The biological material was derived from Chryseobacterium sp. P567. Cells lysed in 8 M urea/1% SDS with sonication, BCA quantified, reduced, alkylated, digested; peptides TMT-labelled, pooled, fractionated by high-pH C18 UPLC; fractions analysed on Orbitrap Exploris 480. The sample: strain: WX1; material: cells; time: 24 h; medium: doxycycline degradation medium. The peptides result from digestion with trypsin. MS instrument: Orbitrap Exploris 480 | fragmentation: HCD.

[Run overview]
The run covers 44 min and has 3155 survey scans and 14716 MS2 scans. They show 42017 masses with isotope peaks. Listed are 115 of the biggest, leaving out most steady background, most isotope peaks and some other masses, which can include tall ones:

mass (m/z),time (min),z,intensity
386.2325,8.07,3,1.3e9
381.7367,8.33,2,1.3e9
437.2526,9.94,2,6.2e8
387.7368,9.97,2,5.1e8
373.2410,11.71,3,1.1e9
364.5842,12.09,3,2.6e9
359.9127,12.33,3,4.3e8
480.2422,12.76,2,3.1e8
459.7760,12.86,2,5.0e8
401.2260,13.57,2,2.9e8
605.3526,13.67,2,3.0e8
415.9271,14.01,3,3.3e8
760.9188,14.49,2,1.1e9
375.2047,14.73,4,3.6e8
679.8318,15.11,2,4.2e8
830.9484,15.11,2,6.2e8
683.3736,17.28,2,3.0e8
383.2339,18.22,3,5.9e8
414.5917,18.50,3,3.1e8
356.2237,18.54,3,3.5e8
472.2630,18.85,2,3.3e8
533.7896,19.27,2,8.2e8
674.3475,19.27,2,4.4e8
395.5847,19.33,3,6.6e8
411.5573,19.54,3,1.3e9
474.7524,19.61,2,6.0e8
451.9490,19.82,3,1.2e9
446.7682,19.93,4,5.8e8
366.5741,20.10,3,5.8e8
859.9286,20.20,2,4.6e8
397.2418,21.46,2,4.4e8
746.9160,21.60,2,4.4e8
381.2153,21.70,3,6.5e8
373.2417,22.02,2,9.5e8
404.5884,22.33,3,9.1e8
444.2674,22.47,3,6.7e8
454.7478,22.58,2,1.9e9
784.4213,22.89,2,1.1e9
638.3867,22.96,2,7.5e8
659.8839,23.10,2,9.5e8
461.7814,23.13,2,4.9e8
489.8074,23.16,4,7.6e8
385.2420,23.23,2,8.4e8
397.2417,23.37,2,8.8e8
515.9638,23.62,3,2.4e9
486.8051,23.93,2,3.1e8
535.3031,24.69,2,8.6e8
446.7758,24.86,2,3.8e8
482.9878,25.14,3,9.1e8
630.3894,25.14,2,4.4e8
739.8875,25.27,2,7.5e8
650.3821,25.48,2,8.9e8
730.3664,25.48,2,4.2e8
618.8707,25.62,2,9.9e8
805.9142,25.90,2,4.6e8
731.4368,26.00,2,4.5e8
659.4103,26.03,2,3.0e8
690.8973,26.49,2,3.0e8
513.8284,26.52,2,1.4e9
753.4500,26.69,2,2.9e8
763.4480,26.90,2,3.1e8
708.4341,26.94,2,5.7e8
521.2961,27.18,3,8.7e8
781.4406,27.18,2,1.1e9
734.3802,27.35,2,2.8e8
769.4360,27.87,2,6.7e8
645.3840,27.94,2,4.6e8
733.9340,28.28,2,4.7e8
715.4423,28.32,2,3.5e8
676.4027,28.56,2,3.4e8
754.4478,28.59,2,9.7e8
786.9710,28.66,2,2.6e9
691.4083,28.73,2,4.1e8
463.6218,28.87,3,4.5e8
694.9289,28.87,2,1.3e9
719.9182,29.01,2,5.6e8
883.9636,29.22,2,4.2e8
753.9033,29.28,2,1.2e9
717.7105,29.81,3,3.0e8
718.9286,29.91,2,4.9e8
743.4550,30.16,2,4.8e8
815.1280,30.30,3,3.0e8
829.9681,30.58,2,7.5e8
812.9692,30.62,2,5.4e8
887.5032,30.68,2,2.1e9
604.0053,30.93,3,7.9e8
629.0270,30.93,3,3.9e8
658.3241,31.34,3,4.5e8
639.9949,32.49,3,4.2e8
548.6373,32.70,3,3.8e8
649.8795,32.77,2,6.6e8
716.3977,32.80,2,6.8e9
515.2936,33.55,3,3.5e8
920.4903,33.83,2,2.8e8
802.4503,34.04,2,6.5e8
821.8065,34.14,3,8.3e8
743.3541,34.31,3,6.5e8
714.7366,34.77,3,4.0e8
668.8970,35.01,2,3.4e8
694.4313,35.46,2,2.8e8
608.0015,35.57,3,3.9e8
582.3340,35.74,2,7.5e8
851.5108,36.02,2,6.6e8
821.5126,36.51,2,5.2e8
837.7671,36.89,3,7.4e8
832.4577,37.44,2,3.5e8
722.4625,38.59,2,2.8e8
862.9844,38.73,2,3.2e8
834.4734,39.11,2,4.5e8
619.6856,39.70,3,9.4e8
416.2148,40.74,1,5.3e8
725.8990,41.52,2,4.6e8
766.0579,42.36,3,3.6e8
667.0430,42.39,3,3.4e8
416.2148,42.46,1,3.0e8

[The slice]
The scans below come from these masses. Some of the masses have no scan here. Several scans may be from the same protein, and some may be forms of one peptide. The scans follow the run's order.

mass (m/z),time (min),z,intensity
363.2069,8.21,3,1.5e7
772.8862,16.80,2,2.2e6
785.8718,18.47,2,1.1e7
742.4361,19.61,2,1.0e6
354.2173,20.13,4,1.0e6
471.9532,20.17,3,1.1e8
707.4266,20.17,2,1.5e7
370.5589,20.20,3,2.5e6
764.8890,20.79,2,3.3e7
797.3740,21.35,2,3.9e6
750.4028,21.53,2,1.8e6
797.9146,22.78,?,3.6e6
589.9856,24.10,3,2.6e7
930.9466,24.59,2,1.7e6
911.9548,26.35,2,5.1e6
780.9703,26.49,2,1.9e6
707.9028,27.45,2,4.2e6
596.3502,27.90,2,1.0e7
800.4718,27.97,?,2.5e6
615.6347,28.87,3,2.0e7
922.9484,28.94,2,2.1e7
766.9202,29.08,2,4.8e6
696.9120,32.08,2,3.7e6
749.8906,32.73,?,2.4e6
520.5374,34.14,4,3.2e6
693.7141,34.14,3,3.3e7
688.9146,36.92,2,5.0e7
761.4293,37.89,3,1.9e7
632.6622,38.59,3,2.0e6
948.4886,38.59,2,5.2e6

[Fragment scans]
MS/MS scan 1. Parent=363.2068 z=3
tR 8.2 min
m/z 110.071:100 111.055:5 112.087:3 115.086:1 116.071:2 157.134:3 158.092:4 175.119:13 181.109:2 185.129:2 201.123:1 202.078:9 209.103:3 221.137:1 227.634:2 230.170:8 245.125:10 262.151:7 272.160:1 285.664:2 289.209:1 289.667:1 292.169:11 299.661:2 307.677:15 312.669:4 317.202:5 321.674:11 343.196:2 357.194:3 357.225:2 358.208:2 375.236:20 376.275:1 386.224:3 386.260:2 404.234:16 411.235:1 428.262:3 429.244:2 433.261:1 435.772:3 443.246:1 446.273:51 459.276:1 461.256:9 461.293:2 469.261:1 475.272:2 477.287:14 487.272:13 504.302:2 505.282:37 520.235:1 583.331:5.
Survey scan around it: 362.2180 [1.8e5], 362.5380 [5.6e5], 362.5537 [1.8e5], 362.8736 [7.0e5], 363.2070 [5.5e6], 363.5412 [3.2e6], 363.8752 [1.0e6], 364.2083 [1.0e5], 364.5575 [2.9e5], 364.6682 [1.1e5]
Identified fragments:
| m/z | ion |
|---|---|
| 110.071 | Imm-H |
| 112.087 | Imm-R-NH3 |
| 157.134 | internal AL-CO |
| 158.092 | y(1)-NH3 |
| 175.119 | y(1) |
| 181.109 | internal HA-CO |
| 185.129 | internal AL |
| 201.123 | internal LS |
| 209.103 | internal HA |
| 230.170 | tag ion |
| 245.125 | y(2)-NH3 |
| 262.151 | y(2) |
| 272.160 | internal ALS |
| 289.209 | a(1) |
| 292.169 | y(5) 2+ |
| 312.669 | b(4)-H2O 2+ |
| 317.202 | b(1) |
| 321.674 | b(4) 2+ |
| 357.194 | b(5) 2+ |
| 357.225 | y(3)-H2O |
| 358.208 | y(3)-NH3 |
| 375.236 | y(3) |
| 386.224 | b(2)-H2O |
| 404.234 | b(2) |
| 428.262 | y(4)-H2O |
| 429.244 | y(4)-NH3 |
| 446.273 | y(4) |
| 477.287 | a(3) |
| 487.272 | b(3)-H2O |
| 505.282 | b(3) |
| 583.331 | y(5) |
Candidates, best first: {"(+229.16)-SSTHALSR": "confident, 99%"}
Source protein: SDR family NAD(P)-dependent oxidoreductase (EU348_06880, A0A411DKQ0, Chryseobacterium indologenes)

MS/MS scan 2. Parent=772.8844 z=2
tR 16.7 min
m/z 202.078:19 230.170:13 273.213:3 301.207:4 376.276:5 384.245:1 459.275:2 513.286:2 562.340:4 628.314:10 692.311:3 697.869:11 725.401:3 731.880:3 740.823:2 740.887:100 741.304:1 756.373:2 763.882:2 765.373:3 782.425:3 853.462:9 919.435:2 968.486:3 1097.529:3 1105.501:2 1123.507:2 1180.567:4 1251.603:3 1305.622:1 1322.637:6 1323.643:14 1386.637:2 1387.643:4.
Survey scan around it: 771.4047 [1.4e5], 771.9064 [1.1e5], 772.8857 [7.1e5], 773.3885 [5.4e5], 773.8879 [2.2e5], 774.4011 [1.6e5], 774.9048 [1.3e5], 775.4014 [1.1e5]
Identified fragments:
| m/z | ion |
|---|---|
| 230.170 | tag ion |
| 273.213 | a(1) |
| 301.207 | b(1) |
| 376.276 | y(1) |
| 384.245 | b(2)-CH4SO |
| 513.286 | b(3)-CH4SO |
| 562.340 | y(3) |
| 628.314 | b(4)-CH4SO |
| 692.311 | b(4) |
| 725.401 | y(4) |
| 740.887 | prec-CH4SO 2+ |
| 756.373 | b(6)-CH4SO |
| 763.882 | prec-H2O 2+ |
| 782.425 | y(5) |
| 853.462 | y(6) |
| 919.435 | b(7)-CH4SO |
| 968.486 | y(7) |
| 1097.529 | y(8) |
| 1105.501 | b(9)-CH4SO |
| 1180.567 | y(9)-CH4SO |
Candidates, best first: {"(+229.16)-AM(+15.99)EDAGYGEK(+229.16)": "confident, 99%"}
Source protein: SDR family NAD(P)-dependent oxidoreductase (EU348_06880, A0A411DKQ0, Chryseobacterium indologenes)

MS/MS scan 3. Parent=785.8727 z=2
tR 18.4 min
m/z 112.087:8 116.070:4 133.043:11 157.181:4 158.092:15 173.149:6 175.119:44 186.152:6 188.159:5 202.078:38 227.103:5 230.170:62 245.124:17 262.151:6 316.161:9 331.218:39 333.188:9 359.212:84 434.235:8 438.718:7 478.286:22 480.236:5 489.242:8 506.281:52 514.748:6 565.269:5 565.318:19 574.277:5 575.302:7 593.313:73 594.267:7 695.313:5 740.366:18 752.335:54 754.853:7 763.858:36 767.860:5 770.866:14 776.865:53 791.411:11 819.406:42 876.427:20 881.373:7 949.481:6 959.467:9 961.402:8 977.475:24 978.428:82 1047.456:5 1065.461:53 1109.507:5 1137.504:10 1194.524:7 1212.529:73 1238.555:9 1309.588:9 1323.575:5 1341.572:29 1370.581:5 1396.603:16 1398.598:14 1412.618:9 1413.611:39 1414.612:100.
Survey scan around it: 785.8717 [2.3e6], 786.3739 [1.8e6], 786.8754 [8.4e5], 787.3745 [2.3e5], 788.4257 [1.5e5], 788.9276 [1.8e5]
Identified fragments:
| m/z | ion |
|---|---|
| 112.087 | Imm-R-NH3 |
| 133.043 | Imm-C(cam) |
| 158.092 | y(1)-NH3 |
| 175.119 | y(1) |
| 227.103 | internal PE |
| 230.170 | tag ion |
| 245.124 | y(2)-NH3 |
| 262.151 | y(2) |
| 316.161 | y(3)-NH3 |
| 331.218 | a(1) |
| 333.188 | y(3) |
| 359.212 | b(1) |
| 434.235 | y(4) |
| 478.286 | a(2) |
| 506.281 | b(2) |
| 565.318 | a(3) |
| 575.302 | b(3)-H2O |
| 593.313 | b(3) |
| 594.267 | y(5) |
| 695.313 | y(6) |
| 752.335 | y(7) |
| 776.865 | prec-H2O 2+ |
| 791.411 | a(5) |
| 819.406 | b(5) |
| 876.427 | b(6) |
| 881.373 | y(8) |
| 949.481 | a(7) |
| 959.467 | b(7)-H2O |
| 961.402 | y(9)-NH3 |
| 977.475 | b(7) |
| 978.428 | y(9) |
| 1047.456 | y(10)-H2O |
| 1065.461 | y(10) |
| 1109.507 | a(8) |
| 1137.504 | b(8) |
| 1194.524 | y(11)-H2O |
| 1212.529 | y(11) |
| 1238.555 | b(9) |
| 1309.588 | b(10) |
Candidates, best first: {"(+229.16)-EFSPEGTC(+57.02)TASR": "confident, 99%"}
Source protein: Uncharacterized protein (EU348_07730, A0A411DTZ7, Chryseobacterium indologenes)

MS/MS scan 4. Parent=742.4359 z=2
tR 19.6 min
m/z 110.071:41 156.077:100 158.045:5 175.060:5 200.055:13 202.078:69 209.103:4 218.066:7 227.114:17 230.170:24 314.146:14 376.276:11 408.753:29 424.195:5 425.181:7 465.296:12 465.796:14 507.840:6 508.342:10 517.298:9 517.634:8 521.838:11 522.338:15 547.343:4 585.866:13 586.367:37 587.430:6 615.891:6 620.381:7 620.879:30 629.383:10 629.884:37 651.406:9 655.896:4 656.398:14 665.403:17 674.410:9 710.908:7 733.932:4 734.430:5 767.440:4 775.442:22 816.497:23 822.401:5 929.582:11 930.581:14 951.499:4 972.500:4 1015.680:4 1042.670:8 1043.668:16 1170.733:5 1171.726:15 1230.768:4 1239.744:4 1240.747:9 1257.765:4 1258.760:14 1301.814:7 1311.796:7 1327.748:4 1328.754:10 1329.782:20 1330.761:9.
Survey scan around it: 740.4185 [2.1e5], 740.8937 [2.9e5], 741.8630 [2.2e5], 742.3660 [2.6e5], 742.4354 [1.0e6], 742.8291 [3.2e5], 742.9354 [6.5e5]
Identified fragments:
| m/z | ion |
|---|---|
| 110.071 | Imm-H |
| 156.077 | y(1) |
| 209.103 | y(2)-H2O |
| 227.114 | y(2) |
| 230.170 | tag ion |
| 314.146 | y(3) |
| 424.195 | y(4)-H2O |
| 425.181 | y(4)-NH3 |
| 465.296 | b(4) 2+ |
| 465.796 | b(4) 2+ iso1 |
| 521.838 | b(5) 2+ |
| 585.866 | b(6) 2+ |
| 587.430 | b(1) |
| 620.381 | b(7)-H2O 2+ |
| 620.879 | b(7)-NH3 2+ |
| 629.383 | b(7) 2+ |
| 655.896 | b(8)-H2O 2+ |
| 733.932 | prec-NH3 2+ |
| 734.430 | prec-NH3 2+ iso1 |
| 816.497 | b(3) |
| 929.582 | b(4) |
| 1042.670 | b(5) |
| 1170.733 | b(6) |
| 1239.744 | b(7)-H2O |
| 1240.747 | b(7)-NH3 |
| 1257.765 | b(7) |
Candidates, best first: {"(+229.16)-K(+229.16)NDLIQSAH": "confident, 99%"}
Source protein: Uncharacterized protein (EU348_07730, A0A411DTZ7, Chryseobacterium indologenes)

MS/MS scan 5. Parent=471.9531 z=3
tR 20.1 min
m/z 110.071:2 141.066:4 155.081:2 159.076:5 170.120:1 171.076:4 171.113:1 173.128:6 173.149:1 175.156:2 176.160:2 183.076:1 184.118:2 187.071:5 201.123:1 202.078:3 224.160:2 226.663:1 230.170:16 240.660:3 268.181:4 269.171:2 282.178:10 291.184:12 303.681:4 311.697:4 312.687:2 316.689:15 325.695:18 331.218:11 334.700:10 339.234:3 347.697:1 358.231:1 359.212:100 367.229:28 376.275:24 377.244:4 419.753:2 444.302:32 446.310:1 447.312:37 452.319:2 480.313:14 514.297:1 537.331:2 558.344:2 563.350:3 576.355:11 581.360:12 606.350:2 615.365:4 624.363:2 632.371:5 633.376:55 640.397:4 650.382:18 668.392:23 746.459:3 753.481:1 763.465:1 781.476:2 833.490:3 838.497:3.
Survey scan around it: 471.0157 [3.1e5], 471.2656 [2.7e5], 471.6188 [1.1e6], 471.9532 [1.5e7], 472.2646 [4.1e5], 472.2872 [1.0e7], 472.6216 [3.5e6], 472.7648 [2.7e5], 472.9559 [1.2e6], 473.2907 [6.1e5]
Identified fragments:
| m/z | ion |
|---|---|
| 110.071 | Imm-H |
| 159.076 | internal GE-CO |
| 171.113 | internal IG |
| 173.128 | internal SI-CO |
| 184.118 | b(1) 2+ |
| 187.071 | internal GE |
| 201.123 | internal SI |
| 224.160 | y(2) 2+ |
| 230.170 | tag ion |
| 240.660 | b(2) 2+ |
| 282.178 | b(3)-H2O 2+ |
| 291.184 | b(3) 2+ |
| 325.695 | b(4)-H2O 2+ |
| 334.700 | b(4) 2+ |
| 339.234 | a(1) |
| 367.229 | b(1) |
| 376.275 | y(1) |
| 419.753 | b(6) 2+ |
| 447.312 | y(2) |
| 452.319 | a(2) |
| 480.313 | b(2) |
| 558.344 | y(3)-H2O |
| 563.350 | b(3)-H2O |
| 576.355 | y(3) |
| 581.360 | b(3) |
| 615.365 | y(4)-H2O |
| 633.376 | y(4) |
| 640.397 | a(4) |
| 650.382 | b(4)-H2O |
| 668.392 | b(4) |
| 746.459 | y(5) |
| 753.481 | a(5) |
| 763.465 | b(5)-H2O |
| 781.476 | b(5) |
| 833.490 | y(6) |
| 838.497 | b(6) |
Candidates, best first: {"(+229.16)-HLTSIGEAK(+229.16)": "confident, 99%"}
Source protein: Chaperone protein HtpG (htpG, A0A411DU22, Chryseobacterium indologenes)

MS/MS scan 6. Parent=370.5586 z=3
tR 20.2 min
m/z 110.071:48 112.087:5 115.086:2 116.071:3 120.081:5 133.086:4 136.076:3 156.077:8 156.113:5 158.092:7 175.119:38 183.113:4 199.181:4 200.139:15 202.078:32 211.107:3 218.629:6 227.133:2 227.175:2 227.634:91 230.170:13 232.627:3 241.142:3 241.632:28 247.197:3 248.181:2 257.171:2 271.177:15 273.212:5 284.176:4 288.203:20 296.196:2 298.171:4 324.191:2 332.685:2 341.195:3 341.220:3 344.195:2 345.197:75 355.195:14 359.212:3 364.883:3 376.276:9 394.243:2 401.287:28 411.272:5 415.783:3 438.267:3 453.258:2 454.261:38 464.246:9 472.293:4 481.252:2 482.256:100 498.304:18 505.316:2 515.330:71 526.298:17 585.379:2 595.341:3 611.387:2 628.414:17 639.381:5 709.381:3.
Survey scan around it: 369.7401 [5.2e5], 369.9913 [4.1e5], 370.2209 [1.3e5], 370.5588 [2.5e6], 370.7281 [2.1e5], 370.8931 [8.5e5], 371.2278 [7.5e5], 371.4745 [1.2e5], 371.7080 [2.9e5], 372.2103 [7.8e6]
Identified fragments:
| m/z | ion |
|---|---|
| 110.071 | Imm-H |
| 112.087 | Imm-R-NH3 |
| 158.092 | y(1)-NH3 |
| 175.119 | y(1) |
| 199.181 | internal II-CO |
| 227.175 | internal II |
| 230.170 | tag ion |
| 232.627 | b(2)-H2O 2+ |
| 241.632 | b(2) 2+ |
| 271.177 | y(2)-NH3 |
| 288.203 | y(2) |
| 298.171 | b(3) 2+ |
| 341.220 | internal LNI |
| 345.197 | b(1) |
| 355.195 | b(4) 2+ |
| 364.883 | prec-NH3 3+ |
| 401.287 | y(3) |
| 454.261 | a(2) |
| 464.246 | b(2)-H2O |
| 482.256 | b(2) |
| 498.304 | y(4)-NH3 |
| 515.330 | y(4) |
| 595.341 | b(3) |
| 611.387 | y(5)-NH3 |
| 628.414 | y(5) |
| 709.381 | b(4) |
Candidates, best first: {"(+229.16)-N(+0.98)HLNIIR": "confident, 99%"}
Source protein: a variant or close relative of Acyl-CoA reductase (EG352_01625, A0AAD0YQN5, Chryseobacterium indologenes)

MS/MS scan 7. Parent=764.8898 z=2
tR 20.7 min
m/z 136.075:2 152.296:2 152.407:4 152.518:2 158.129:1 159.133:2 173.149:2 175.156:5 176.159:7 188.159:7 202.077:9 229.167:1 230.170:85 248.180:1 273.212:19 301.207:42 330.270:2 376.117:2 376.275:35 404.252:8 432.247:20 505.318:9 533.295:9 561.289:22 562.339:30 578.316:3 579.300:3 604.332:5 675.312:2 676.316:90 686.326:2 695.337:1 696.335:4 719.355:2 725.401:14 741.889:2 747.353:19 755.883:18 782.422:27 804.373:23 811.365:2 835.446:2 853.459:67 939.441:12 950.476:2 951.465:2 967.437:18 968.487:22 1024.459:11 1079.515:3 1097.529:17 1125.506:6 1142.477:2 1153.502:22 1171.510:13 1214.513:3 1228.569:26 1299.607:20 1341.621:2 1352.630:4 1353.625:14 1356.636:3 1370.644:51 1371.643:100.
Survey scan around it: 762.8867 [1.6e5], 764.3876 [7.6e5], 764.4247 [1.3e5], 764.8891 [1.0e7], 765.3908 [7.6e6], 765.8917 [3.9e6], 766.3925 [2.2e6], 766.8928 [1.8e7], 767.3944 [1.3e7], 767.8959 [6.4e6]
Relative to scan 2, this peptide measures about 15.99 Da lighter. Recurring here: scan 2's b(1), y(1), y(3), y(4), y(5), y(6), y(7) and y(8). Moved by the same mass: that scan's b(4) to 676.316.
Identified fragments:
| m/z | ion |
|---|---|
| 136.075 | Imm-Y |
| 230.170 | tag ion |
| 273.212 | a(1) |
| 301.207 | b(1) |
| 376.117 | internal MED |
| 376.275 | y(1) |
| 404.252 | a(2) |
| 432.247 | b(2) |
| 505.318 | y(2) |
| 533.295 | a(3) |
| 561.289 | b(3) |
| 562.339 | y(3) |
| 676.316 | b(4) |
| 719.355 | a(5) |
| 725.401 | y(4) |
| 747.353 | b(5) |
| 755.883 | prec-H2O 2+ |
| 782.422 | y(5) |
| 804.373 | b(6) |
| 835.446 | y(6)-H2O |
| 853.459 | y(6) |
| 939.441 | a(7) |
| 950.476 | y(7)-H2O |
| 951.465 | y(7)-NH3 |
| 967.437 | b(7) |
| 968.487 | y(7) |
| 1024.459 | b(8) |
| 1079.515 | y(8)-H2O |
| 1097.529 | y(8) |
| 1125.506 | a(9) |
| 1153.502 | b(9) |
| 1228.569 | y(9) |
Candidates, best first: {"(+229.16)-AMEDAGYGEK(+229.16)": "confident, 99%"}
Source protein: SDR family NAD(P)-dependent oxidoreductase (EU348_06880, A0A411DKQ0, Chryseobacterium indologenes)

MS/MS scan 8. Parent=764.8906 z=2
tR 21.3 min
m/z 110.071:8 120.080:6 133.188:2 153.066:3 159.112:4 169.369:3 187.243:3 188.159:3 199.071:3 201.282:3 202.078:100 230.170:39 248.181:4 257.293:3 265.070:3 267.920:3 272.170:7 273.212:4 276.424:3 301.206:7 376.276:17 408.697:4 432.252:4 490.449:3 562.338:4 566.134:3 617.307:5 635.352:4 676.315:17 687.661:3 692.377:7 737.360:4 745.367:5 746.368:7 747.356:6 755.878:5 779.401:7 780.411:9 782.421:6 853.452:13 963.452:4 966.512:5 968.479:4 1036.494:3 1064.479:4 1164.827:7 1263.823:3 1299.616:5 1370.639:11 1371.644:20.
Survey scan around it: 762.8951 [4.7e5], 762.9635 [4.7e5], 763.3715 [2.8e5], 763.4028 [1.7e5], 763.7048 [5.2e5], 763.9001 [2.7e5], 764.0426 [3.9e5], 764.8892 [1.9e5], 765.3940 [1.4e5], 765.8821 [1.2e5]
The same precursor as scan 7. Shared peaks include scan 7's b(2), b(4), b(5), y(1), y(3), y(5), y(6) and y(7).
Identified fragments:
| m/z | ion |
|---|---|
| 230.170 | tag ion |
| 273.212 | a(1) |
| 301.206 | b(1) |
| 376.276 | y(1) |
| 432.252 | b(2) |
| 562.338 | y(3) |
| 676.315 | b(4) |
| 747.356 | b(5) |
| 755.878 | prec-H2O 2+ |
| 782.421 | y(5) |
| 853.452 | y(6) |
| 968.479 | y(7) |
Candidates, best first: {"(+229.16)-AMEDAGYGEK(+229.16)": "confident, 99%"}
Source protein: SDR family NAD(P)-dependent oxidoreductase (EU348_06880, A0A411DKQ0, Chryseobacterium indologenes)

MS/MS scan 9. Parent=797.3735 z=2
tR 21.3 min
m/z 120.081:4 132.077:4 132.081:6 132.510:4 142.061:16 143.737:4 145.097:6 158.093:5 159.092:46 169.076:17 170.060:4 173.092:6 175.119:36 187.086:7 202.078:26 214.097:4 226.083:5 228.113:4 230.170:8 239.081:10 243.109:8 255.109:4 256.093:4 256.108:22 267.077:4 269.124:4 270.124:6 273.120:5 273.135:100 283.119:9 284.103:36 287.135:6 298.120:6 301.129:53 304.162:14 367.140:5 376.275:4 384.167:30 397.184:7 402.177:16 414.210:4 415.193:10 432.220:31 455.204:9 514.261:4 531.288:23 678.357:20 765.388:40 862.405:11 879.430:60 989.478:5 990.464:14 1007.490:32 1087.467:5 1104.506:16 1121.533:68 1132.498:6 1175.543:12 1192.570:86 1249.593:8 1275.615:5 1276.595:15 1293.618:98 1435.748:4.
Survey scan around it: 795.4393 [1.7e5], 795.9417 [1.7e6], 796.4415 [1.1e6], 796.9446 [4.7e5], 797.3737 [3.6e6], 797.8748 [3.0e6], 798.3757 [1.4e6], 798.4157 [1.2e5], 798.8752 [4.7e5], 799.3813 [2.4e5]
Identified fragments:
| m/z | ion |
|---|---|
| 120.081 | Imm-F |
| 145.097 | internal TA-CO |
| 158.093 | y(1)-NH3 |
| 159.092 | Imm-W |
| 173.092 | internal TA |
| 175.119 | y(1) |
| 243.109 | internal NQ |
| 273.135 | a(2) |
| 283.119 | b(2)-H2O |
| 284.103 | b(2)-NH3 |
| 287.135 | y(2)-NH3 |
| 301.129 | b(2) |
| 304.162 | y(2) |
| 384.167 | b(3)-H2O |
| 402.177 | b(3) |
| 414.210 | y(3)-H2O |
| 415.193 | y(3)-NH3 |
| 432.220 | y(3) |
| 455.204 | b(4)-H2O |
| 514.261 | y(4)-NH3 |
| 531.288 | y(4) |
| 678.357 | y(5) |
| 765.388 | y(6) |
| 862.405 | y(7)-NH3 |
| 879.430 | y(7) |
| 989.478 | y(8)-H2O |
| 990.464 | y(8)-NH3 |
| 1007.490 | y(8) |
| 1104.506 | y(9)-NH3 |
| 1121.533 | y(9) |
| 1175.543 | y(10)-NH3 |
| 1192.570 | y(10) |
| 1275.615 | y(11)-H2O |
| 1276.595 | y(11)-NH3 |
| 1293.618 | y(11) |
Candidates, best first: {"NWTANQNSFVQER": "confident, 99%"}
Source protein: ABC transporter ATP-binding protein (EU348_01355, A0A411DHP8, Chryseobacterium indologenes)

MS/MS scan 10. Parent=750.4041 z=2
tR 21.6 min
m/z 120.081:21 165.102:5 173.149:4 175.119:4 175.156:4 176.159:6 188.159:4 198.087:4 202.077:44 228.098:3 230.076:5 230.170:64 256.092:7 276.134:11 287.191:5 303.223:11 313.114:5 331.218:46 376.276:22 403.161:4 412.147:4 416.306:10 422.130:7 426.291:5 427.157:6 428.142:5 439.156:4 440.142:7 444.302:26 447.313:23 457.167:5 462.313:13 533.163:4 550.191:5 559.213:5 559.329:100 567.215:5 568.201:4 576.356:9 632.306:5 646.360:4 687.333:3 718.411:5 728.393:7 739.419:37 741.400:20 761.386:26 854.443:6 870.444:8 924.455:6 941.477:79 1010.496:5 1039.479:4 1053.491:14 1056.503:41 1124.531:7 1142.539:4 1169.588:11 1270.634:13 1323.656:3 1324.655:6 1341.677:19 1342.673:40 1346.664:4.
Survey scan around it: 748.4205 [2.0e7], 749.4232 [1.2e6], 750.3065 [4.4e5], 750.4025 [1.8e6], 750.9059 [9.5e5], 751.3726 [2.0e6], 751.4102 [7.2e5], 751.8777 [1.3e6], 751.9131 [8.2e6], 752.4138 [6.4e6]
Identified fragments:
| m/z | ion |
|---|---|
| 230.170 | tag ion |
| 303.223 | a(1) |
| 331.218 | b(1) |
| 376.276 | y(1) |
| 416.306 | a(2) |
| 426.291 | b(2)-H2O |
| 444.302 | b(2) |
| 447.313 | y(2) |
| 559.329 | b(3) |
| 576.356 | y(3) |
| 646.360 | b(4) |
| 739.419 | y(4) |
| 741.400 | prec-H2O 2+ |
| 761.386 | b(5) |
| 854.443 | y(5) |
| 924.455 | b(6) |
| 941.477 | y(6) |
| 1039.479 | y(7)-NH3 |
| 1053.491 | b(7) |
| 1056.503 | y(7) |
| 1124.531 | b(8) |
| 1169.588 | y(8) |
Candidates, best first: {"(+229.16)-TIN(+0.98)SDYEAK(+229.16)": "confident, 99%"}
Source protein: Uncharacterized protein (EG352_14530, A0A1Z3W682, Chryseobacterium indologenes)

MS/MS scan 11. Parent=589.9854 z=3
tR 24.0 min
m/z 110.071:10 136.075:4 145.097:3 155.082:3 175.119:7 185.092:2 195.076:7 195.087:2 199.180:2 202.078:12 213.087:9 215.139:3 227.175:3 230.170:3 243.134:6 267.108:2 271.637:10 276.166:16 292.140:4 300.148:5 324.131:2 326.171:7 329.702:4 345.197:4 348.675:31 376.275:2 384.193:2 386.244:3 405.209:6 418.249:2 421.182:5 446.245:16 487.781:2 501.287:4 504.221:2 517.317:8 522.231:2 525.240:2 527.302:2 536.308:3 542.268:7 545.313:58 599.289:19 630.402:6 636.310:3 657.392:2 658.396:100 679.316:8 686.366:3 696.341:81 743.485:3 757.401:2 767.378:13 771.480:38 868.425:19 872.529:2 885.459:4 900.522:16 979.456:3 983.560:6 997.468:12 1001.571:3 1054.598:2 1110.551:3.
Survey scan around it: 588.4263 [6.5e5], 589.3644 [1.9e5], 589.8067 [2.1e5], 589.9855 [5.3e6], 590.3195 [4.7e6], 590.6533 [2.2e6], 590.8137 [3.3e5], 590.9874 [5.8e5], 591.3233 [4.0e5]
Identified fragments:
| m/z | ion |
|---|---|
| 110.071 | Imm-H |
| 155.082 | internal PG |
| 175.119 | y(1) |
| 195.087 | internal GH |
| 199.180 | internal LL-CO |
| 215.139 | internal LE-CO |
| 227.175 | internal LL |
| 230.170 | tag ion |
| 243.134 | internal LE |
| 267.108 | internal HE |
| 271.637 | y(4) 2+ |
| 276.166 | y(2) |
| 292.140 | internal PGH |
| 300.148 | y(5) 2+ |
| 324.131 | internal GHE |
| 345.197 | b(1) |
| 348.675 | y(6) 2+ |
| 384.193 | y(7) 2+ |
| 405.209 | y(3) |
| 418.249 | a(2) |
| 421.182 | internal PGHE |
| 446.245 | b(2) |
| 517.317 | a(3) |
| 522.231 | internal PGHET |
| 525.240 | y(4)-NH3 |
| 527.302 | b(3)-H2O |
| 542.268 | y(4) |
| 545.313 | b(3) |
| 599.289 | y(5) |
| 630.402 | a(4) |
| 658.396 | b(4) |
| 679.316 | y(6)-NH3 |
| 696.341 | y(6) |
| 743.485 | a(5) |
| 767.378 | y(7) |
| 771.480 | b(5) |
| 868.425 | y(8) |
| 872.529 | a(6) |
| 900.522 | b(6) |
| 979.456 | y(9)-H2O |
| 983.560 | b(7)-H2O |
| 997.468 | y(9) |
| 1001.571 | b(7) |
| 1054.598 | b(8)-H2O |
| 1110.551 | y(10) |
Candidates, best first: {"(+229.16)-DTVLLETAPGHETR": "confident, 99%"}
Source protein: SDR family NAD(P)-dependent oxidoreductase (EU348_06880, A0A411DKQ0, Chryseobacterium indologenes)

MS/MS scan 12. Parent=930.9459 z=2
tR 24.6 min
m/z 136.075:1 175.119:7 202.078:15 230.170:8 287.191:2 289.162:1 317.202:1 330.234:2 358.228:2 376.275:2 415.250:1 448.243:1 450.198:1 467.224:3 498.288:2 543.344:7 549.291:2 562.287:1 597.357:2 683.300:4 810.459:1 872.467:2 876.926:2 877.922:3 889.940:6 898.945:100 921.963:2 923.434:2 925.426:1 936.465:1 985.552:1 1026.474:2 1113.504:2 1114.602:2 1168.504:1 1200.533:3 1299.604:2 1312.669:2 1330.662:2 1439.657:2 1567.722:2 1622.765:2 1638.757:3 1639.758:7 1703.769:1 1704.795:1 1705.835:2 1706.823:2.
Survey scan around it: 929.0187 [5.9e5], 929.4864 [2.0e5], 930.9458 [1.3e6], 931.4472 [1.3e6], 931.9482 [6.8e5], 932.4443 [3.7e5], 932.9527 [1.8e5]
Identified fragments:
| m/z | ion |
|---|---|
| 136.075 | Imm-Y |
| 175.119 | y(1) |
| 230.170 | tag ion |
| 287.191 | b(1) |
| 330.234 | a(2) |
| 358.228 | b(2) |
| 415.250 | b(3) |
| 450.198 | y(3)-NH3 |
| 467.224 | y(3) |
| 498.288 | b(4)-CH4SO |
| 562.287 | b(4) |
| 597.357 | b(5)-CH4SO |
| 683.300 | y(5) |
| 872.467 | b(8)-CH4SO |
| 898.945 | prec-CH4SO 2+ |
| 925.426 | y(7) |
| 936.465 | b(8) |
| 985.552 | b(9)-CH4SO |
| 1026.474 | y(8) |
| 1113.504 | y(9) |
| 1200.533 | y(10) |
| 1299.604 | y(11) |
| 1330.662 | b(12)-CH4SO |
| 1439.657 | y(13)-CH4SO |
| 1622.765 | b(14)-CH4SO |
Candidates, best first: {"(+229.16)-GAGM(+15.99)VSSTLESEYER": "confident, 99%"}
Source protein: SDR family NAD(P)-dependent oxidoreductase (EU348_06880, A0A411DKQ0, Chryseobacterium indologenes)

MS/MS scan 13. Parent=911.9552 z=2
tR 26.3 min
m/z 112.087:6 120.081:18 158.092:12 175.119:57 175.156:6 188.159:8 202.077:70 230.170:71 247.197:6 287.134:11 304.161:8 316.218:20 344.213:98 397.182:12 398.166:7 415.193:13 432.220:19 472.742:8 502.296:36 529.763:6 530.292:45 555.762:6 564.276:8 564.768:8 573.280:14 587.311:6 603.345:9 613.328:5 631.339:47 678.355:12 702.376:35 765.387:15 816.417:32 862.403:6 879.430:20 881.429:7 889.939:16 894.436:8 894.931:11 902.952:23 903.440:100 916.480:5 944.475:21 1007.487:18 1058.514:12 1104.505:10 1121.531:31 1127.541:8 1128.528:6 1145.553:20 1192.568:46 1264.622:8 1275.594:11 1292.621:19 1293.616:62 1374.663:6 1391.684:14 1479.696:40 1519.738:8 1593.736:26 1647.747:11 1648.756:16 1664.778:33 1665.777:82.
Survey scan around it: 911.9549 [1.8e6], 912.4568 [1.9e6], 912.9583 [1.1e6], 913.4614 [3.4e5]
Relative to scan 9, this peptide measures about 229.16 Da heavier. The peaks in common include scan 9's y(3), y(5), y(6), y(7), y(8), y(9), y(10) and y(11). Moved by the same mass: scan 9's b(2) to 530.292, b(3) to 631.339.
Identified fragments:
| m/z | ion |
|---|---|
| 112.087 | Imm-R-NH3 |
| 120.081 | Imm-F |
| 158.092 | y(1)-NH3 |
| 175.119 | y(1) |
| 230.170 | tag ion |
| 287.134 | y(2)-NH3 |
| 304.161 | y(2) |
| 316.218 | a(1) |
| 344.213 | b(1) |
| 415.193 | y(3)-NH3 |
| 432.220 | y(3) |
| 502.296 | a(2) |
| 530.292 | b(2) |
| 603.345 | a(3) |
| 613.328 | b(3)-H2O |
| 631.339 | b(3) |
| 678.355 | y(5) |
| 702.376 | b(4) |
| 765.387 | y(6) |
| 816.417 | b(5) |
| 862.403 | y(7)-NH3 |
| 879.430 | y(7) |
| 902.952 | prec-H2O 2+ |
| 903.440 | prec-NH3 2+ |
| 916.480 | a(6) |
| 944.475 | b(6) |
| 1007.487 | y(8) |
| 1058.514 | b(7) |
| 1104.505 | y(9)-NH3 |
| 1121.531 | y(9) |
| 1127.541 | b(8)-H2O |
| 1128.528 | b(8)-NH3 |
| 1145.553 | b(8) |
| 1192.568 | y(10) |
| 1264.622 | a(9) |
| 1275.594 | b(9)-NH3 |
| 1292.621 | b(9) |
| 1293.616 | y(11) |
| 1374.663 | b(10)-NH3 |
| 1391.684 | b(10) |
| 1479.696 | y(12) |
| 1519.738 | b(11) |
Candidates, best first: {"(+229.16)-NWTANQNSFVQER": "confident, 99%"}
Source protein: ABC transporter ATP-binding protein (EU348_01355, A0A411DHP8, Chryseobacterium indologenes)

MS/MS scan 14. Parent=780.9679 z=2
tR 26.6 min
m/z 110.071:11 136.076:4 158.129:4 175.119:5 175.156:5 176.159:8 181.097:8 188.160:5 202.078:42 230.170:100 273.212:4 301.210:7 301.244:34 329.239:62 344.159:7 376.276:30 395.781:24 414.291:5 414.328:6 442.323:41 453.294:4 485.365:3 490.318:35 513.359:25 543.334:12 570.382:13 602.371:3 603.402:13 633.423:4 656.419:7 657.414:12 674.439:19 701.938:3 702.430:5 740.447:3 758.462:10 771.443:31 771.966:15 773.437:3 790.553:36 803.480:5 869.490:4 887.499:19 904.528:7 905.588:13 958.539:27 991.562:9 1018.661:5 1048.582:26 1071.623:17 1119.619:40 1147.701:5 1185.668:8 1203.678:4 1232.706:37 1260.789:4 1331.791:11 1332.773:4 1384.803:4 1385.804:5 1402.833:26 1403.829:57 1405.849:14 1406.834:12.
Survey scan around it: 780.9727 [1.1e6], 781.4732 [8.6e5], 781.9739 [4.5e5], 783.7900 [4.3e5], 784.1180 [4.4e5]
Identified fragments:
| m/z | ion |
|---|---|
| 230.170 | tag ion |
| 301.244 | a(1) |
| 329.239 | b(1) |
| 376.276 | y(1) |
| 414.328 | a(2) |
| 442.323 | b(2) |
| 485.365 | a(3) |
| 490.318 | y(2) |
| 513.359 | b(3) |
| 570.382 | b(4) |
| 603.402 | y(3) |
| 657.414 | b(5) |
| 674.439 | y(4) |
| 740.447 | b(6)-H2O |
| 758.462 | b(6) |
| 771.966 | prec-H2O 2+ |
| 803.480 | y(5) |
| 869.490 | b(7)-H2O |
| 887.499 | b(7) |
| 904.528 | y(6) |
| 958.539 | b(8) |
| 991.562 | y(7) |
| 1048.582 | y(8) |
| 1071.623 | b(9) |
| 1119.619 | y(9) |
| 1185.668 | b(10) |
| 1232.706 | y(10) |
Candidates, best first: {"(+229.16)-VIAGSTEAINK(+229.16)": "confident, 99%"}
Source protein: a variant or close relative of SDR family NAD(P)-dependent oxidoreductase (EU348_06880, A0A411DKQ0, Chryseobacterium indologenes)

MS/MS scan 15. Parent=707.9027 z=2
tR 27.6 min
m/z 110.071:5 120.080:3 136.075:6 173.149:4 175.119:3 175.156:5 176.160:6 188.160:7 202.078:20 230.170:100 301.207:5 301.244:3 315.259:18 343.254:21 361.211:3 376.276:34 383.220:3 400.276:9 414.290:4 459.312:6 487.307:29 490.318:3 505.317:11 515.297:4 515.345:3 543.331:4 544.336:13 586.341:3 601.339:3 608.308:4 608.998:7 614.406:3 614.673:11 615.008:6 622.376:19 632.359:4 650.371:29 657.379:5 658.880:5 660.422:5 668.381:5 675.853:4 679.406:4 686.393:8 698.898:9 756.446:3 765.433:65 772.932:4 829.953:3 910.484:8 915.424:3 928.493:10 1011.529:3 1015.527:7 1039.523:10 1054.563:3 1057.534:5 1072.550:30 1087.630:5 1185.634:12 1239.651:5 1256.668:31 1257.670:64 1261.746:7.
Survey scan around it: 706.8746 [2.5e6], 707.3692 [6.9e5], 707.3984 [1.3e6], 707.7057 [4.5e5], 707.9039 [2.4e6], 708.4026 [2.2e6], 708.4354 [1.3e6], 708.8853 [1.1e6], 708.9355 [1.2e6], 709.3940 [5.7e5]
Identified fragments:
| m/z | ion |
|---|---|
| 136.075 | Imm-Y |
| 230.170 | tag ion |
| 315.259 | a(1) |
| 343.254 | b(1) |
| 376.276 | y(1) |
| 383.220 | y(4) 2+ |
| 400.276 | b(2) |
| 459.312 | a(3) |
| 487.307 | b(3) |
| 505.317 | y(2) |
| 622.376 | a(4) |
| 632.359 | b(4)-H2O |
| 650.371 | b(4) |
| 668.381 | y(3) |
| 698.898 | prec-H2O 2+ |
| 765.433 | y(4) |
| 910.484 | b(6) |
| 928.493 | y(5) |
| 1011.529 | a(7) |
| 1015.527 | y(6) |
| 1039.523 | b(7) |
| 1072.550 | y(7) |
Candidates, best first: {"(+229.16)-IGSYPYEK(+229.16)": "confident, 99%"}
Source protein: Glycerol acyltransferase (AOB46_09110, A0A0N0ZUQ9, Chryseobacterium indologenes)

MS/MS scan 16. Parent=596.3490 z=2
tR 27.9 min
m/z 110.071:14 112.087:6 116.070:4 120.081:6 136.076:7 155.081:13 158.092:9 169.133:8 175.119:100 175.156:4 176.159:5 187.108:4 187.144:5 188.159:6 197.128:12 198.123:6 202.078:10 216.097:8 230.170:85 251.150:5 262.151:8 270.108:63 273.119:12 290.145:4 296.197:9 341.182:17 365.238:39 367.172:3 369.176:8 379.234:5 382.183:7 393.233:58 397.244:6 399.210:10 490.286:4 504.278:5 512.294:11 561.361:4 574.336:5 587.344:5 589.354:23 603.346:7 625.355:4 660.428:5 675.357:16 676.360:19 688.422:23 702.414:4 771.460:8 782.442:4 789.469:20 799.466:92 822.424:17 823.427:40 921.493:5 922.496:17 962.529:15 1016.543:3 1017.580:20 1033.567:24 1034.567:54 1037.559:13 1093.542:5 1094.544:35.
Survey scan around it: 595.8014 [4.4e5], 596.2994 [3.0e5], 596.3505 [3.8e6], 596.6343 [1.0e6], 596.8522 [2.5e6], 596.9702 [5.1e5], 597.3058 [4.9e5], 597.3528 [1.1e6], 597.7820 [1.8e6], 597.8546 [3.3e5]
Identified fragments:
| m/z | ion |
|---|---|
| 112.087 | Imm-R-NH3 |
| 136.076 | Imm-Y |
| 158.092 | y(1)-NH3 |
| 169.133 | internal PV-CO |
| 175.119 | y(1) |
| 197.128 | internal PV |
| 230.170 | tag ion |
| 273.119 | y(2)-NH3 |
| 290.145 | y(2) |
| 296.197 | internal PVV |
| 365.238 | a(1) |
| 393.233 | b(1) |
| 397.244 | internal PVVT |
| 490.286 | b(2) |
| 504.278 | y(4) |
| 561.361 | a(3) |
| 587.344 | prec-H2O 2+ |
| 589.354 | b(3) |
| 603.346 | y(5) |
| 625.355 | internal PVVTID |
| 660.428 | a(4) |
| 688.422 | b(4) |
| 702.414 | y(6) |
| 771.460 | b(5)-H2O |
| 782.442 | y(7)-NH3 |
| 789.469 | b(5) |
| 799.466 | y(7) |
| 1017.580 | b(7) |
Candidates, best first: {"(+229.16)-YPVVTIDR": "confident, 99%"}
Source protein: LacI family transcriptional regulator (EU348_21035, A0A411DT38, Chryseobacterium indologenes)

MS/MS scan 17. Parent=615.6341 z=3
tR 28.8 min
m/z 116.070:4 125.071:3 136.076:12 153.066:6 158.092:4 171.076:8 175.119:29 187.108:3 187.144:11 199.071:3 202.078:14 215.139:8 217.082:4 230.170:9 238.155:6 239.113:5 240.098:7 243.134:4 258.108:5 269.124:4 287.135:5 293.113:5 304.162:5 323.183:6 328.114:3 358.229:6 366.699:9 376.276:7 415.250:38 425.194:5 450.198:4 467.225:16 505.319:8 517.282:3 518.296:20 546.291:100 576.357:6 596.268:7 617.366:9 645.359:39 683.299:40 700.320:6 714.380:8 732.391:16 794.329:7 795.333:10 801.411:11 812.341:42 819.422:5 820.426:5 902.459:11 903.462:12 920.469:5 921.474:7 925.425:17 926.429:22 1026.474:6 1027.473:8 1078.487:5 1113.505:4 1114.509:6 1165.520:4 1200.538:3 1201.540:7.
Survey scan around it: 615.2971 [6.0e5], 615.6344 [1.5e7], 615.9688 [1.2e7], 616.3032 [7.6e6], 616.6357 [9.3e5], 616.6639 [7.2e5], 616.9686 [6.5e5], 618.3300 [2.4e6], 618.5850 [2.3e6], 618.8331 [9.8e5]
Against scan 12, the neutral mass is about 16.00 Da lighter. Recurring here: that scan's b(3), y(1), y(3), y(5), y(7), y(8), y(9) and y(10). Moved by the same mass: that scan's b(4) to 546.291, b(8) to 920.469.
Identified fragments:
| m/z | ion |
|---|---|
| 136.076 | Imm-Y |
| 158.092 | y(1)-NH3 |
| 175.119 | y(1) |
| 187.108 | internal VS |
| 187.144 | internal TL-CO |
| 199.071 | internal ES-H2O |
| 215.139 | internal TL |
| 217.082 | internal ES |
| 230.170 | tag ion |
| 243.134 | internal LE |
| 287.135 | y(2)-NH3 |
| 293.113 | internal EY |
| 304.162 | y(2) |
| 358.229 | b(2) |
| 415.250 | b(3) |
| 450.198 | y(3)-NH3 |
| 467.225 | y(3) |
| 518.296 | a(4) |
| 546.291 | b(4) |
| 596.268 | y(4) |
| 617.366 | a(5) |
| 645.359 | b(5) |
| 683.299 | y(5) |
| 714.380 | b(6)-H2O |
| 732.391 | b(6) |
| 794.329 | y(6)-H2O |
| 801.411 | b(7)-H2O |
| 812.341 | y(6) |
| 819.422 | b(7) |
| 902.459 | b(8)-H2O |
| 903.462 | b(8)-H2O iso1 |
| 920.469 | b(8) |
| 925.425 | y(7) |
| 1026.474 | y(8) |
| 1027.473 | y(8) iso1 |
| 1113.505 | y(9) |
| 1200.538 | y(10) |
Candidates, best first: {"(+229.16)-GAGMVSSTLESEYER": "confident, 99%"}
Source protein: SDR family NAD(P)-dependent oxidoreductase (EU348_06880, A0A411DKQ0, Chryseobacterium indologenes)

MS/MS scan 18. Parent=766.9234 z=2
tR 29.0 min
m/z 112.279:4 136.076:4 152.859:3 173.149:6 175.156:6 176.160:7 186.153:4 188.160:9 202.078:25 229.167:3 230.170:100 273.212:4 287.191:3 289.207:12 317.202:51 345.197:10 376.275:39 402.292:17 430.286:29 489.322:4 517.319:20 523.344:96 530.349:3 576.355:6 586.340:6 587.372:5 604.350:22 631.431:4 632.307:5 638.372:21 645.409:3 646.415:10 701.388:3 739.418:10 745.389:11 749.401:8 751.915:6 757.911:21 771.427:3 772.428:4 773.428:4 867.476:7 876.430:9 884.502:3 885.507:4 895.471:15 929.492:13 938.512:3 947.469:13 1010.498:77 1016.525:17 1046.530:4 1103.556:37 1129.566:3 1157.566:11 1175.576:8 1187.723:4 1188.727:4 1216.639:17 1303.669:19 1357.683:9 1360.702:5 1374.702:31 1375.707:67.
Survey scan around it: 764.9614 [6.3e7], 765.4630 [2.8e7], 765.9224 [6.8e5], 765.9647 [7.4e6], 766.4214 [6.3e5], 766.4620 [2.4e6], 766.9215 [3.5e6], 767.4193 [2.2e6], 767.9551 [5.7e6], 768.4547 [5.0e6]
Identified fragments:
| m/z | ion |
|---|---|
| 136.076 | Imm-Y |
| 230.170 | tag ion |
| 289.207 | a(1) |
| 317.202 | b(1) |
| 376.275 | y(1) |
| 402.292 | a(2) |
| 430.286 | b(2) |
| 489.322 | a(3) |
| 517.319 | b(3) |
| 523.344 | y(2) |
| 576.355 | a(4) |
| 586.340 | b(4)-H2O |
| 604.350 | b(4) |
| 638.372 | y(3) |
| 749.401 | b(5)-H2O |
| 757.911 | prec-H2O 2+ |
| 867.476 | a(6) |
| 895.471 | b(6) |
| 929.492 | y(5) |
| 1010.498 | b(7) |
| 1016.525 | y(6) |
| 1103.556 | y(7) |
| 1129.566 | a(8) |
| 1157.566 | b(8) |
| 1216.639 | y(8) |
Candidates, best first: {"(+229.16)-SISSYQDFK(+229.16)": "confident, 99%"}
Source protein: Uncharacterized protein (EG352_14530, A0A1Z3W682, Chryseobacterium indologenes)

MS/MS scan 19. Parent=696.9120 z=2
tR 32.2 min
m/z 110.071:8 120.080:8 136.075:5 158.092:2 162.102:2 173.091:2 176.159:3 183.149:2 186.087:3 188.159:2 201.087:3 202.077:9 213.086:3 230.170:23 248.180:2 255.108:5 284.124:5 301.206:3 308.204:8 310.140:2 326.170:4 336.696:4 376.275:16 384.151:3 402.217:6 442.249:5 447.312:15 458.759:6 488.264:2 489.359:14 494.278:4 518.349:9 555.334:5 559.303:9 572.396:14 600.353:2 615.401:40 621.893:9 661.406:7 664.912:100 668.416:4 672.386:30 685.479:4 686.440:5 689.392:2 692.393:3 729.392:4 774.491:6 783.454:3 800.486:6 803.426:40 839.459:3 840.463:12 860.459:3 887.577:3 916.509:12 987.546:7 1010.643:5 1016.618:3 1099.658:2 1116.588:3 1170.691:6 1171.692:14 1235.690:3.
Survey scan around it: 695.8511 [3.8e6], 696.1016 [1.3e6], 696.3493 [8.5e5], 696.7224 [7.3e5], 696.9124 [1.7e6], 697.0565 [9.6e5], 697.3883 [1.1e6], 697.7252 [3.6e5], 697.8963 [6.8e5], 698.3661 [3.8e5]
Identified fragments:
| m/z | ion |
|---|---|
| 230.170 | tag ion |
| 376.275 | y(1) |
| 442.249 | b(2)-CH4SO |
| 489.359 | y(2) |
| 555.334 | b(3)-CH4SO |
| 661.406 | y(4) |
| 664.912 | prec-CH4SO 2+ |
| 668.416 | b(4)-CH4SO |
| 774.491 | y(5) |
| 840.463 | b(6)-CH4SO |
| 887.577 | y(6) |
| 1016.618 | y(7) |
Candidates, best first: {"(+229.16)-M(+15.99)EIIGDLK(+229.16)": "probable, 90%"}
Source protein: SDR family NAD(P)-dependent oxidoreductase (EU348_06880, A0A411DKQ0, Chryseobacterium indologenes)

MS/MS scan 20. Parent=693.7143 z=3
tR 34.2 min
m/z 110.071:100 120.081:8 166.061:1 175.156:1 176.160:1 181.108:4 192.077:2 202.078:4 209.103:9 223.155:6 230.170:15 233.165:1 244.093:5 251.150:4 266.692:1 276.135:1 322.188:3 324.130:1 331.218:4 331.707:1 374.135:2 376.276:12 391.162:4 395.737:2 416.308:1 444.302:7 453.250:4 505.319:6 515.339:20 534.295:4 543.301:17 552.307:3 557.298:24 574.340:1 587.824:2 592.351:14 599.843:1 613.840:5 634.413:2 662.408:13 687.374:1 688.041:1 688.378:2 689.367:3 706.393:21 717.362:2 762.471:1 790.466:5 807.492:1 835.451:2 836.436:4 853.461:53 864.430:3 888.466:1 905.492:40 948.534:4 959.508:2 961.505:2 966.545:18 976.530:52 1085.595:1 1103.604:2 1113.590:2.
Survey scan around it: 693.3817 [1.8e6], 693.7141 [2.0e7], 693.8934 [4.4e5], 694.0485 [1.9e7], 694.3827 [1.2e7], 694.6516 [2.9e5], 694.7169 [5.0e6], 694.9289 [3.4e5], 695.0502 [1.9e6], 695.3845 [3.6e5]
Identified fragments:
| m/z | ion |
|---|---|
| 110.071 | Imm-H |
| 120.081 | Imm-F |
| 181.108 | internal AH-CO |
| 209.103 | internal AH |
| 223.155 | internal HI-CO |
| 230.170 | tag ion |
| 244.093 | internal QD |
| 251.150 | internal HI |
| 276.135 | internal FQ |
| 322.188 | internal AHI |
| 324.130 | internal DAH |
| 331.218 | b(1) |
| 376.276 | y(1) |
| 391.162 | internal FQD |
| 416.308 | a(2) |
| 444.302 | b(2) |
| 505.319 | y(2) |
| 515.339 | b(3) |
| 543.301 | y(7)-H2O 2+ |
| 552.307 | y(7) 2+ |
| 557.298 | b(8) 2+ |
| 574.340 | y(3)-H2O |
| 587.824 | y(8) 2+ |
| 592.351 | y(3) |
| 613.840 | b(9) 2+ |
| 634.413 | a(4) |
| 662.408 | b(4) |
| 687.374 | b(10) 2+ |
| 688.041 | prec-NH3 3+ |
| 688.378 | y(4)-H2O |
| 689.367 | y(4)-NH3 |
| 706.393 | y(4) |
| 762.471 | a(5) |
| 790.466 | b(5) |
| 835.451 | y(5)-H2O |
| 836.436 | y(5)-NH3 |
| 853.461 | y(5) |
| 888.466 | b(6)-NH3 |
| 905.492 | b(6) |
| 948.534 | y(6)-H2O |
| 959.508 | b(7)-NH3 |
| 966.545 | y(6) |
| 976.530 | b(7) |
| 1085.595 | y(7)-H2O |
| 1103.604 | y(7) |
| 1113.590 | b(8) |
Candidates, best first: {"(+229.16)-TLAFQDAHIFNSEK(+229.16)": "confident, 99%"}
Source protein: Endonuclease (EU348_06530, A0A411DKG4, Chryseobacterium indologenes)

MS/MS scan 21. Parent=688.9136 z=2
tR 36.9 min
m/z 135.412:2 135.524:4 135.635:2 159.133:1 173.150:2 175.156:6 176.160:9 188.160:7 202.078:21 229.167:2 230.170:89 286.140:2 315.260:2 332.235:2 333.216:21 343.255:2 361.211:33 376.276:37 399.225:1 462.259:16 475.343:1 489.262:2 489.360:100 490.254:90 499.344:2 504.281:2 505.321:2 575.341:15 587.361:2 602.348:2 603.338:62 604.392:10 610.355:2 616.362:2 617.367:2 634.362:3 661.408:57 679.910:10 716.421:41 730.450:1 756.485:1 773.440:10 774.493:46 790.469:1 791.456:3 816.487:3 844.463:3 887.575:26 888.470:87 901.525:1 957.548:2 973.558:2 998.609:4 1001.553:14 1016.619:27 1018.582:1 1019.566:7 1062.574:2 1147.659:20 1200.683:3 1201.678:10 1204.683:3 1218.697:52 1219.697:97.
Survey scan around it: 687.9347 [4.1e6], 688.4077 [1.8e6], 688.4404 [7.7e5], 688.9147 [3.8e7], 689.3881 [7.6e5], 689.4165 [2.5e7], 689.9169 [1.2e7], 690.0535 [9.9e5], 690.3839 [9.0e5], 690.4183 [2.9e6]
Against scan 19, the neutral mass is about 16.00 Da lighter. The peaks in common include that scan's y(1), y(2), y(4), y(5), y(6) and y(7).
Identified fragments:
| m/z | ion |
|---|---|
| 230.170 | tag ion |
| 286.140 | internal IGD |
| 333.216 | a(1) |
| 361.211 | b(1) |
| 376.276 | y(1) |
| 399.225 | internal IIGD |
| 462.259 | a(2) |
| 489.360 | y(2) |
| 490.254 | b(2) |
| 575.341 | a(3) |
| 587.361 | y(3)-NH3 |
| 603.338 | b(3) |
| 604.392 | y(3) |
| 661.408 | y(4) |
| 679.910 | prec-H2O 2+ |
| 716.421 | b(4) |
| 756.485 | y(5)-H2O |
| 773.440 | b(5) |
| 774.493 | y(5) |
| 887.575 | y(6) |
| 888.470 | b(6) |
| 973.558 | a(7) |
| 998.609 | y(7)-H2O |
| 1001.553 | b(7) |
| 1016.619 | y(7) |
Candidates, best first: {"(+229.16)-MEIIGDLK(+229.16)": "confident, 99%"}
Source protein: SDR family NAD(P)-dependent oxidoreductase (EU348_06880, A0A411DKQ0, Chryseobacterium indologenes)

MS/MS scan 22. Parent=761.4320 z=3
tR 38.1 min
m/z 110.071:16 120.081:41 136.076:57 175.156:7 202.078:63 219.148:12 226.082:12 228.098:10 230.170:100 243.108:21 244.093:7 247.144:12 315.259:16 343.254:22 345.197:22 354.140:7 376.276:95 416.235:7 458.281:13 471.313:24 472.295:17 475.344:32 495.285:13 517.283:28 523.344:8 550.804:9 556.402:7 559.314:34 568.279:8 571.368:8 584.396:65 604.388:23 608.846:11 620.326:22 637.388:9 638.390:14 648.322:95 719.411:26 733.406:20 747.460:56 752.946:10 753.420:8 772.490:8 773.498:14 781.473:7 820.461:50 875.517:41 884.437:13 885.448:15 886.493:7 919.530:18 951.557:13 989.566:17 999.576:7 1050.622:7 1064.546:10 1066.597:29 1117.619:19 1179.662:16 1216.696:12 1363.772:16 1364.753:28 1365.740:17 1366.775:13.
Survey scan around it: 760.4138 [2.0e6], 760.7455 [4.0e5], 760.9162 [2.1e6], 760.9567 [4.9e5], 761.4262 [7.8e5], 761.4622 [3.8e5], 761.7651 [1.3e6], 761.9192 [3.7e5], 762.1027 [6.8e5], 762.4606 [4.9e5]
Identified fragments:
| m/z | ion |
|---|---|
| 120.081 | Imm-F |
| 136.076 | Imm-Y |
| 219.148 | internal VF-CO |
| 230.170 | tag ion |
| 243.108 | internal QN |
| 247.144 | internal VF |
| 315.259 | a(1) |
| 343.254 | b(1) |
| 376.276 | y(1) |
| 471.313 | b(2) |
| 475.344 | y(2) |
| 556.402 | a(3) |
| 584.396 | b(3) |
| 604.388 | y(3) |
| 719.411 | y(4) |
| 747.460 | b(4) |
| 820.461 | y(5) |
| 875.517 | b(5) |
| 919.530 | y(6) |
| 989.566 | b(6) |
| 1066.597 | y(7) |
| 1117.619 | b(7) |
| 1216.696 | b(8) |
Candidates, best first: {"(+229.16)-IQLYQNQVFVTDEVK(+229.16)": "confident, 99%"}
Source protein: Chaperone protein HtpG (htpG, A0A411DU22, Chryseobacterium indologenes)

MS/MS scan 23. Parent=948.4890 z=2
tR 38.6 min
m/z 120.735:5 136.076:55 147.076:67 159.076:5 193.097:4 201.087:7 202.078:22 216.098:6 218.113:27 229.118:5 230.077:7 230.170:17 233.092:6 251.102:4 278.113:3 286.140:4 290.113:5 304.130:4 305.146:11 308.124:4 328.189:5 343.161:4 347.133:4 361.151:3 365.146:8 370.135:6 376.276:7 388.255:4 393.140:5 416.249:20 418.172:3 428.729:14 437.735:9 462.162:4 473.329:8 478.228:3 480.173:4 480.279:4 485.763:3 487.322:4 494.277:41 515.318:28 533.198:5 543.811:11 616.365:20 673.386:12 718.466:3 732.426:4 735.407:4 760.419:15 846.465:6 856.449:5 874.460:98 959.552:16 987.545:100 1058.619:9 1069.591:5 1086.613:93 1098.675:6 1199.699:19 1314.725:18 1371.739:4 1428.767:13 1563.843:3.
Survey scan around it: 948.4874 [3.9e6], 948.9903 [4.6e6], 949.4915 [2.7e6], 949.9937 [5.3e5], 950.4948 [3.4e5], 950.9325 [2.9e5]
Identified fragments:
| m/z | ion |
|---|---|
| 136.076 | Imm-Y |
| 147.076 | y(1) |
| 159.076 | internal TG |
| 201.087 | y(2)-NH3 |
| 218.113 | y(2) |
| 229.118 | internal ID |
| 230.077 | internal DGG |
| 230.170 | tag ion |
| 233.092 | internal YS-H2O |
| 251.102 | internal YS |
| 278.113 | internal GGY |
| 286.140 | internal IDG |
| 290.113 | internal GYS-H2O |
| 305.146 | y(3) |
| 308.124 | internal GYS |
| 328.189 | internal VID |
| 343.161 | internal IDGG |
| 365.146 | internal GGYS |
| 388.255 | a(1) |
| 393.140 | internal DGGY |
| 416.249 | b(1) |
| 487.322 | a(2) |
| 515.318 | b(2) |
| 616.365 | b(3) |
| 673.386 | b(4) |
| 732.426 | a(5) |
| 760.419 | b(5) |
| 846.465 | a(6) |
| 856.449 | b(6)-H2O |
| 874.460 | b(6) |
| 959.552 | a(7) |
| 987.545 | b(7) |
| 1058.619 | a(8) |
| 1069.591 | b(8)-NH3 |
| 1086.613 | b(8) |
| 1199.699 | b(9) |
| 1314.725 | b(10) |
| 1371.739 | b(11) |
| 1428.767 | b(12) |
Candidates, best first: {"(+229.16)-WVTGSNLVIDGGYSAQ": "confident, 99%"}
Source protein: SDR family oxidoreductase (EU348_17385, A0A411DR46, Chryseobacterium indologenes)

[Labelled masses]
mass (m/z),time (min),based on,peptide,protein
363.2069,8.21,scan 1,(+229.16)-SSTHALSR,SDR family NAD(P)-dependent oxidoreductase (A0A411DKQ0)
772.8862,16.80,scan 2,(+229.16)-AM(+15.99)EDAGYGEK(+229.16),SDR family NAD(P)-dependent oxidoreductase (A0A411DKQ0)
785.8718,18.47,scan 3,(+229.16)-EFSPEGTC(+57.02)TASR,Uncharacterized protein (A0A411DTZ7)
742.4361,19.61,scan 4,(+229.16)-K(+229.16)NDLIQSAH,Uncharacterized protein (A0A411DTZ7)
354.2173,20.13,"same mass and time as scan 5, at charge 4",(+229.16)-HLTSIGEAK(+229.16),htpG
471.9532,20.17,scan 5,(+229.16)-HLTSIGEAK(+229.16),htpG
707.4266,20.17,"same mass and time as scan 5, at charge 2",(+229.16)-HLTSIGEAK(+229.16),htpG
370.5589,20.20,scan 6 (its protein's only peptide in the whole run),(+229.16)-N(+0.98)HLNIIR,a variant or close relative of Acyl-CoA reductase (A0AAD0YQN5) (rests on one peptide)
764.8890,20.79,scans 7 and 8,(+229.16)-AMEDAGYGEK(+229.16),SDR family NAD(P)-dependent oxidoreductase (A0A411DKQ0)
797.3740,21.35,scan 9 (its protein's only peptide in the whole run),NWTANQNSFVQER,ABC transporter ATP-binding protein (A0A411DHP8) (rests on one peptide)
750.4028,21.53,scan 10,(+229.16)-TIN(+0.98)SDYEAK(+229.16),Uncharacterized protein (A0A1Z3W682)
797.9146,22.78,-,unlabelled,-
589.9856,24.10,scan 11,(+229.16)-DTVLLETAPGHETR,SDR family NAD(P)-dependent oxidoreductase (A0A411DKQ0)
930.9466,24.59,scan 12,(+229.16)-GAGM(+15.99)VSSTLESEYER,SDR family NAD(P)-dependent oxidoreductase (A0A411DKQ0)
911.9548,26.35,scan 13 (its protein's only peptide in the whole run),(+229.16)-NWTANQNSFVQER,ABC transporter ATP-binding protein (A0A411DHP8) (rests on one peptide)
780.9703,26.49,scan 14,(+229.16)-VIAGSTEAINK(+229.16),a variant or close relative of SDR family NAD(P)-dependent oxidoreductase (A0A411DKQ0)
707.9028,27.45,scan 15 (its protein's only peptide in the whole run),(+229.16)-IGSYPYEK(+229.16),Glycerol acyltransferase (A0A0N0ZUQ9) (rests on one peptide)
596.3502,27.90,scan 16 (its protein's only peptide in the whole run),(+229.16)-YPVVTIDR,LacI family transcriptional regulator (A0A411DT38) (rests on one peptide)
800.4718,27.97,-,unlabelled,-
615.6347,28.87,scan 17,(+229.16)-GAGMVSSTLESEYER,SDR family NAD(P)-dependent oxidoreductase (A0A411DKQ0)
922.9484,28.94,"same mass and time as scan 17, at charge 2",(+229.16)-GAGMVSSTLESEYER,SDR family NAD(P)-dependent oxidoreductase (A0A411DKQ0)
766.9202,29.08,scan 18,(+229.16)-SISSYQDFK(+229.16),Uncharacterized protein (A0A1Z3W682)
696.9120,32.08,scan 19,(+229.16)-M(+15.99)EIIGDLK(+229.16),SDR family NAD(P)-dependent oxidoreductase (A0A411DKQ0)
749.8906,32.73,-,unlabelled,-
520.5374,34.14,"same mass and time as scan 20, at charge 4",(+229.16)-TLAFQDAHIFNSEK(+229.16),Endonuclease (A0A411DKG4)
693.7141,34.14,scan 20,(+229.16)-TLAFQDAHIFNSEK(+229.16),Endonuclease (A0A411DKG4)
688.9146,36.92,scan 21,(+229.16)-MEIIGDLK(+229.16),SDR family NAD(P)-dependent oxidoreductase (A0A411DKQ0)
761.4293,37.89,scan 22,(+229.16)-IQLYQNQVFVTDEVK(+229.16),htpG
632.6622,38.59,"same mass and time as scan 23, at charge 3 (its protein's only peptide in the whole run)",(+229.16)-WVTGSNLVIDGGYSAQ,SDR family oxidoreductase (A0A411DR46) (rests on one peptide)
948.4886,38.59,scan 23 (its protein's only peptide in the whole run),(+229.16)-WVTGSNLVIDGGYSAQ,SDR family oxidoreductase (A0A411DR46) (rests on one peptide)

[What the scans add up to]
- Scans 1, 2, 7, 8, 11, 12, 14, 17, 19 and 21: 6 peptides of SDR family NAD(P)-dependent oxidoreductase (EU348_06880, A0A411DKQ0, Chryseobacterium indologenes) or of its close relatives.
- Scans 3 and 4: 2 peptides of Uncharacterized protein (EU348_07730, A0A411DTZ7, Chryseobacterium indologenes). These scans cover residues 278-286 and 411-422 of its 602 residues.
- Scans 5 and 22: 2 peptides of Chaperone protein HtpG (htpG, A0A411DU22, Chryseobacterium indologenes). These scans cover residues 45-53 and 300-314 of its 630 residues.
- Scans 10 and 18: 2 peptides of Uncharacterized protein (EG352_14530, A0A1Z3W682, Chryseobacterium indologenes). These scans cover residues 57-65 and 442-450 of its 504 residues.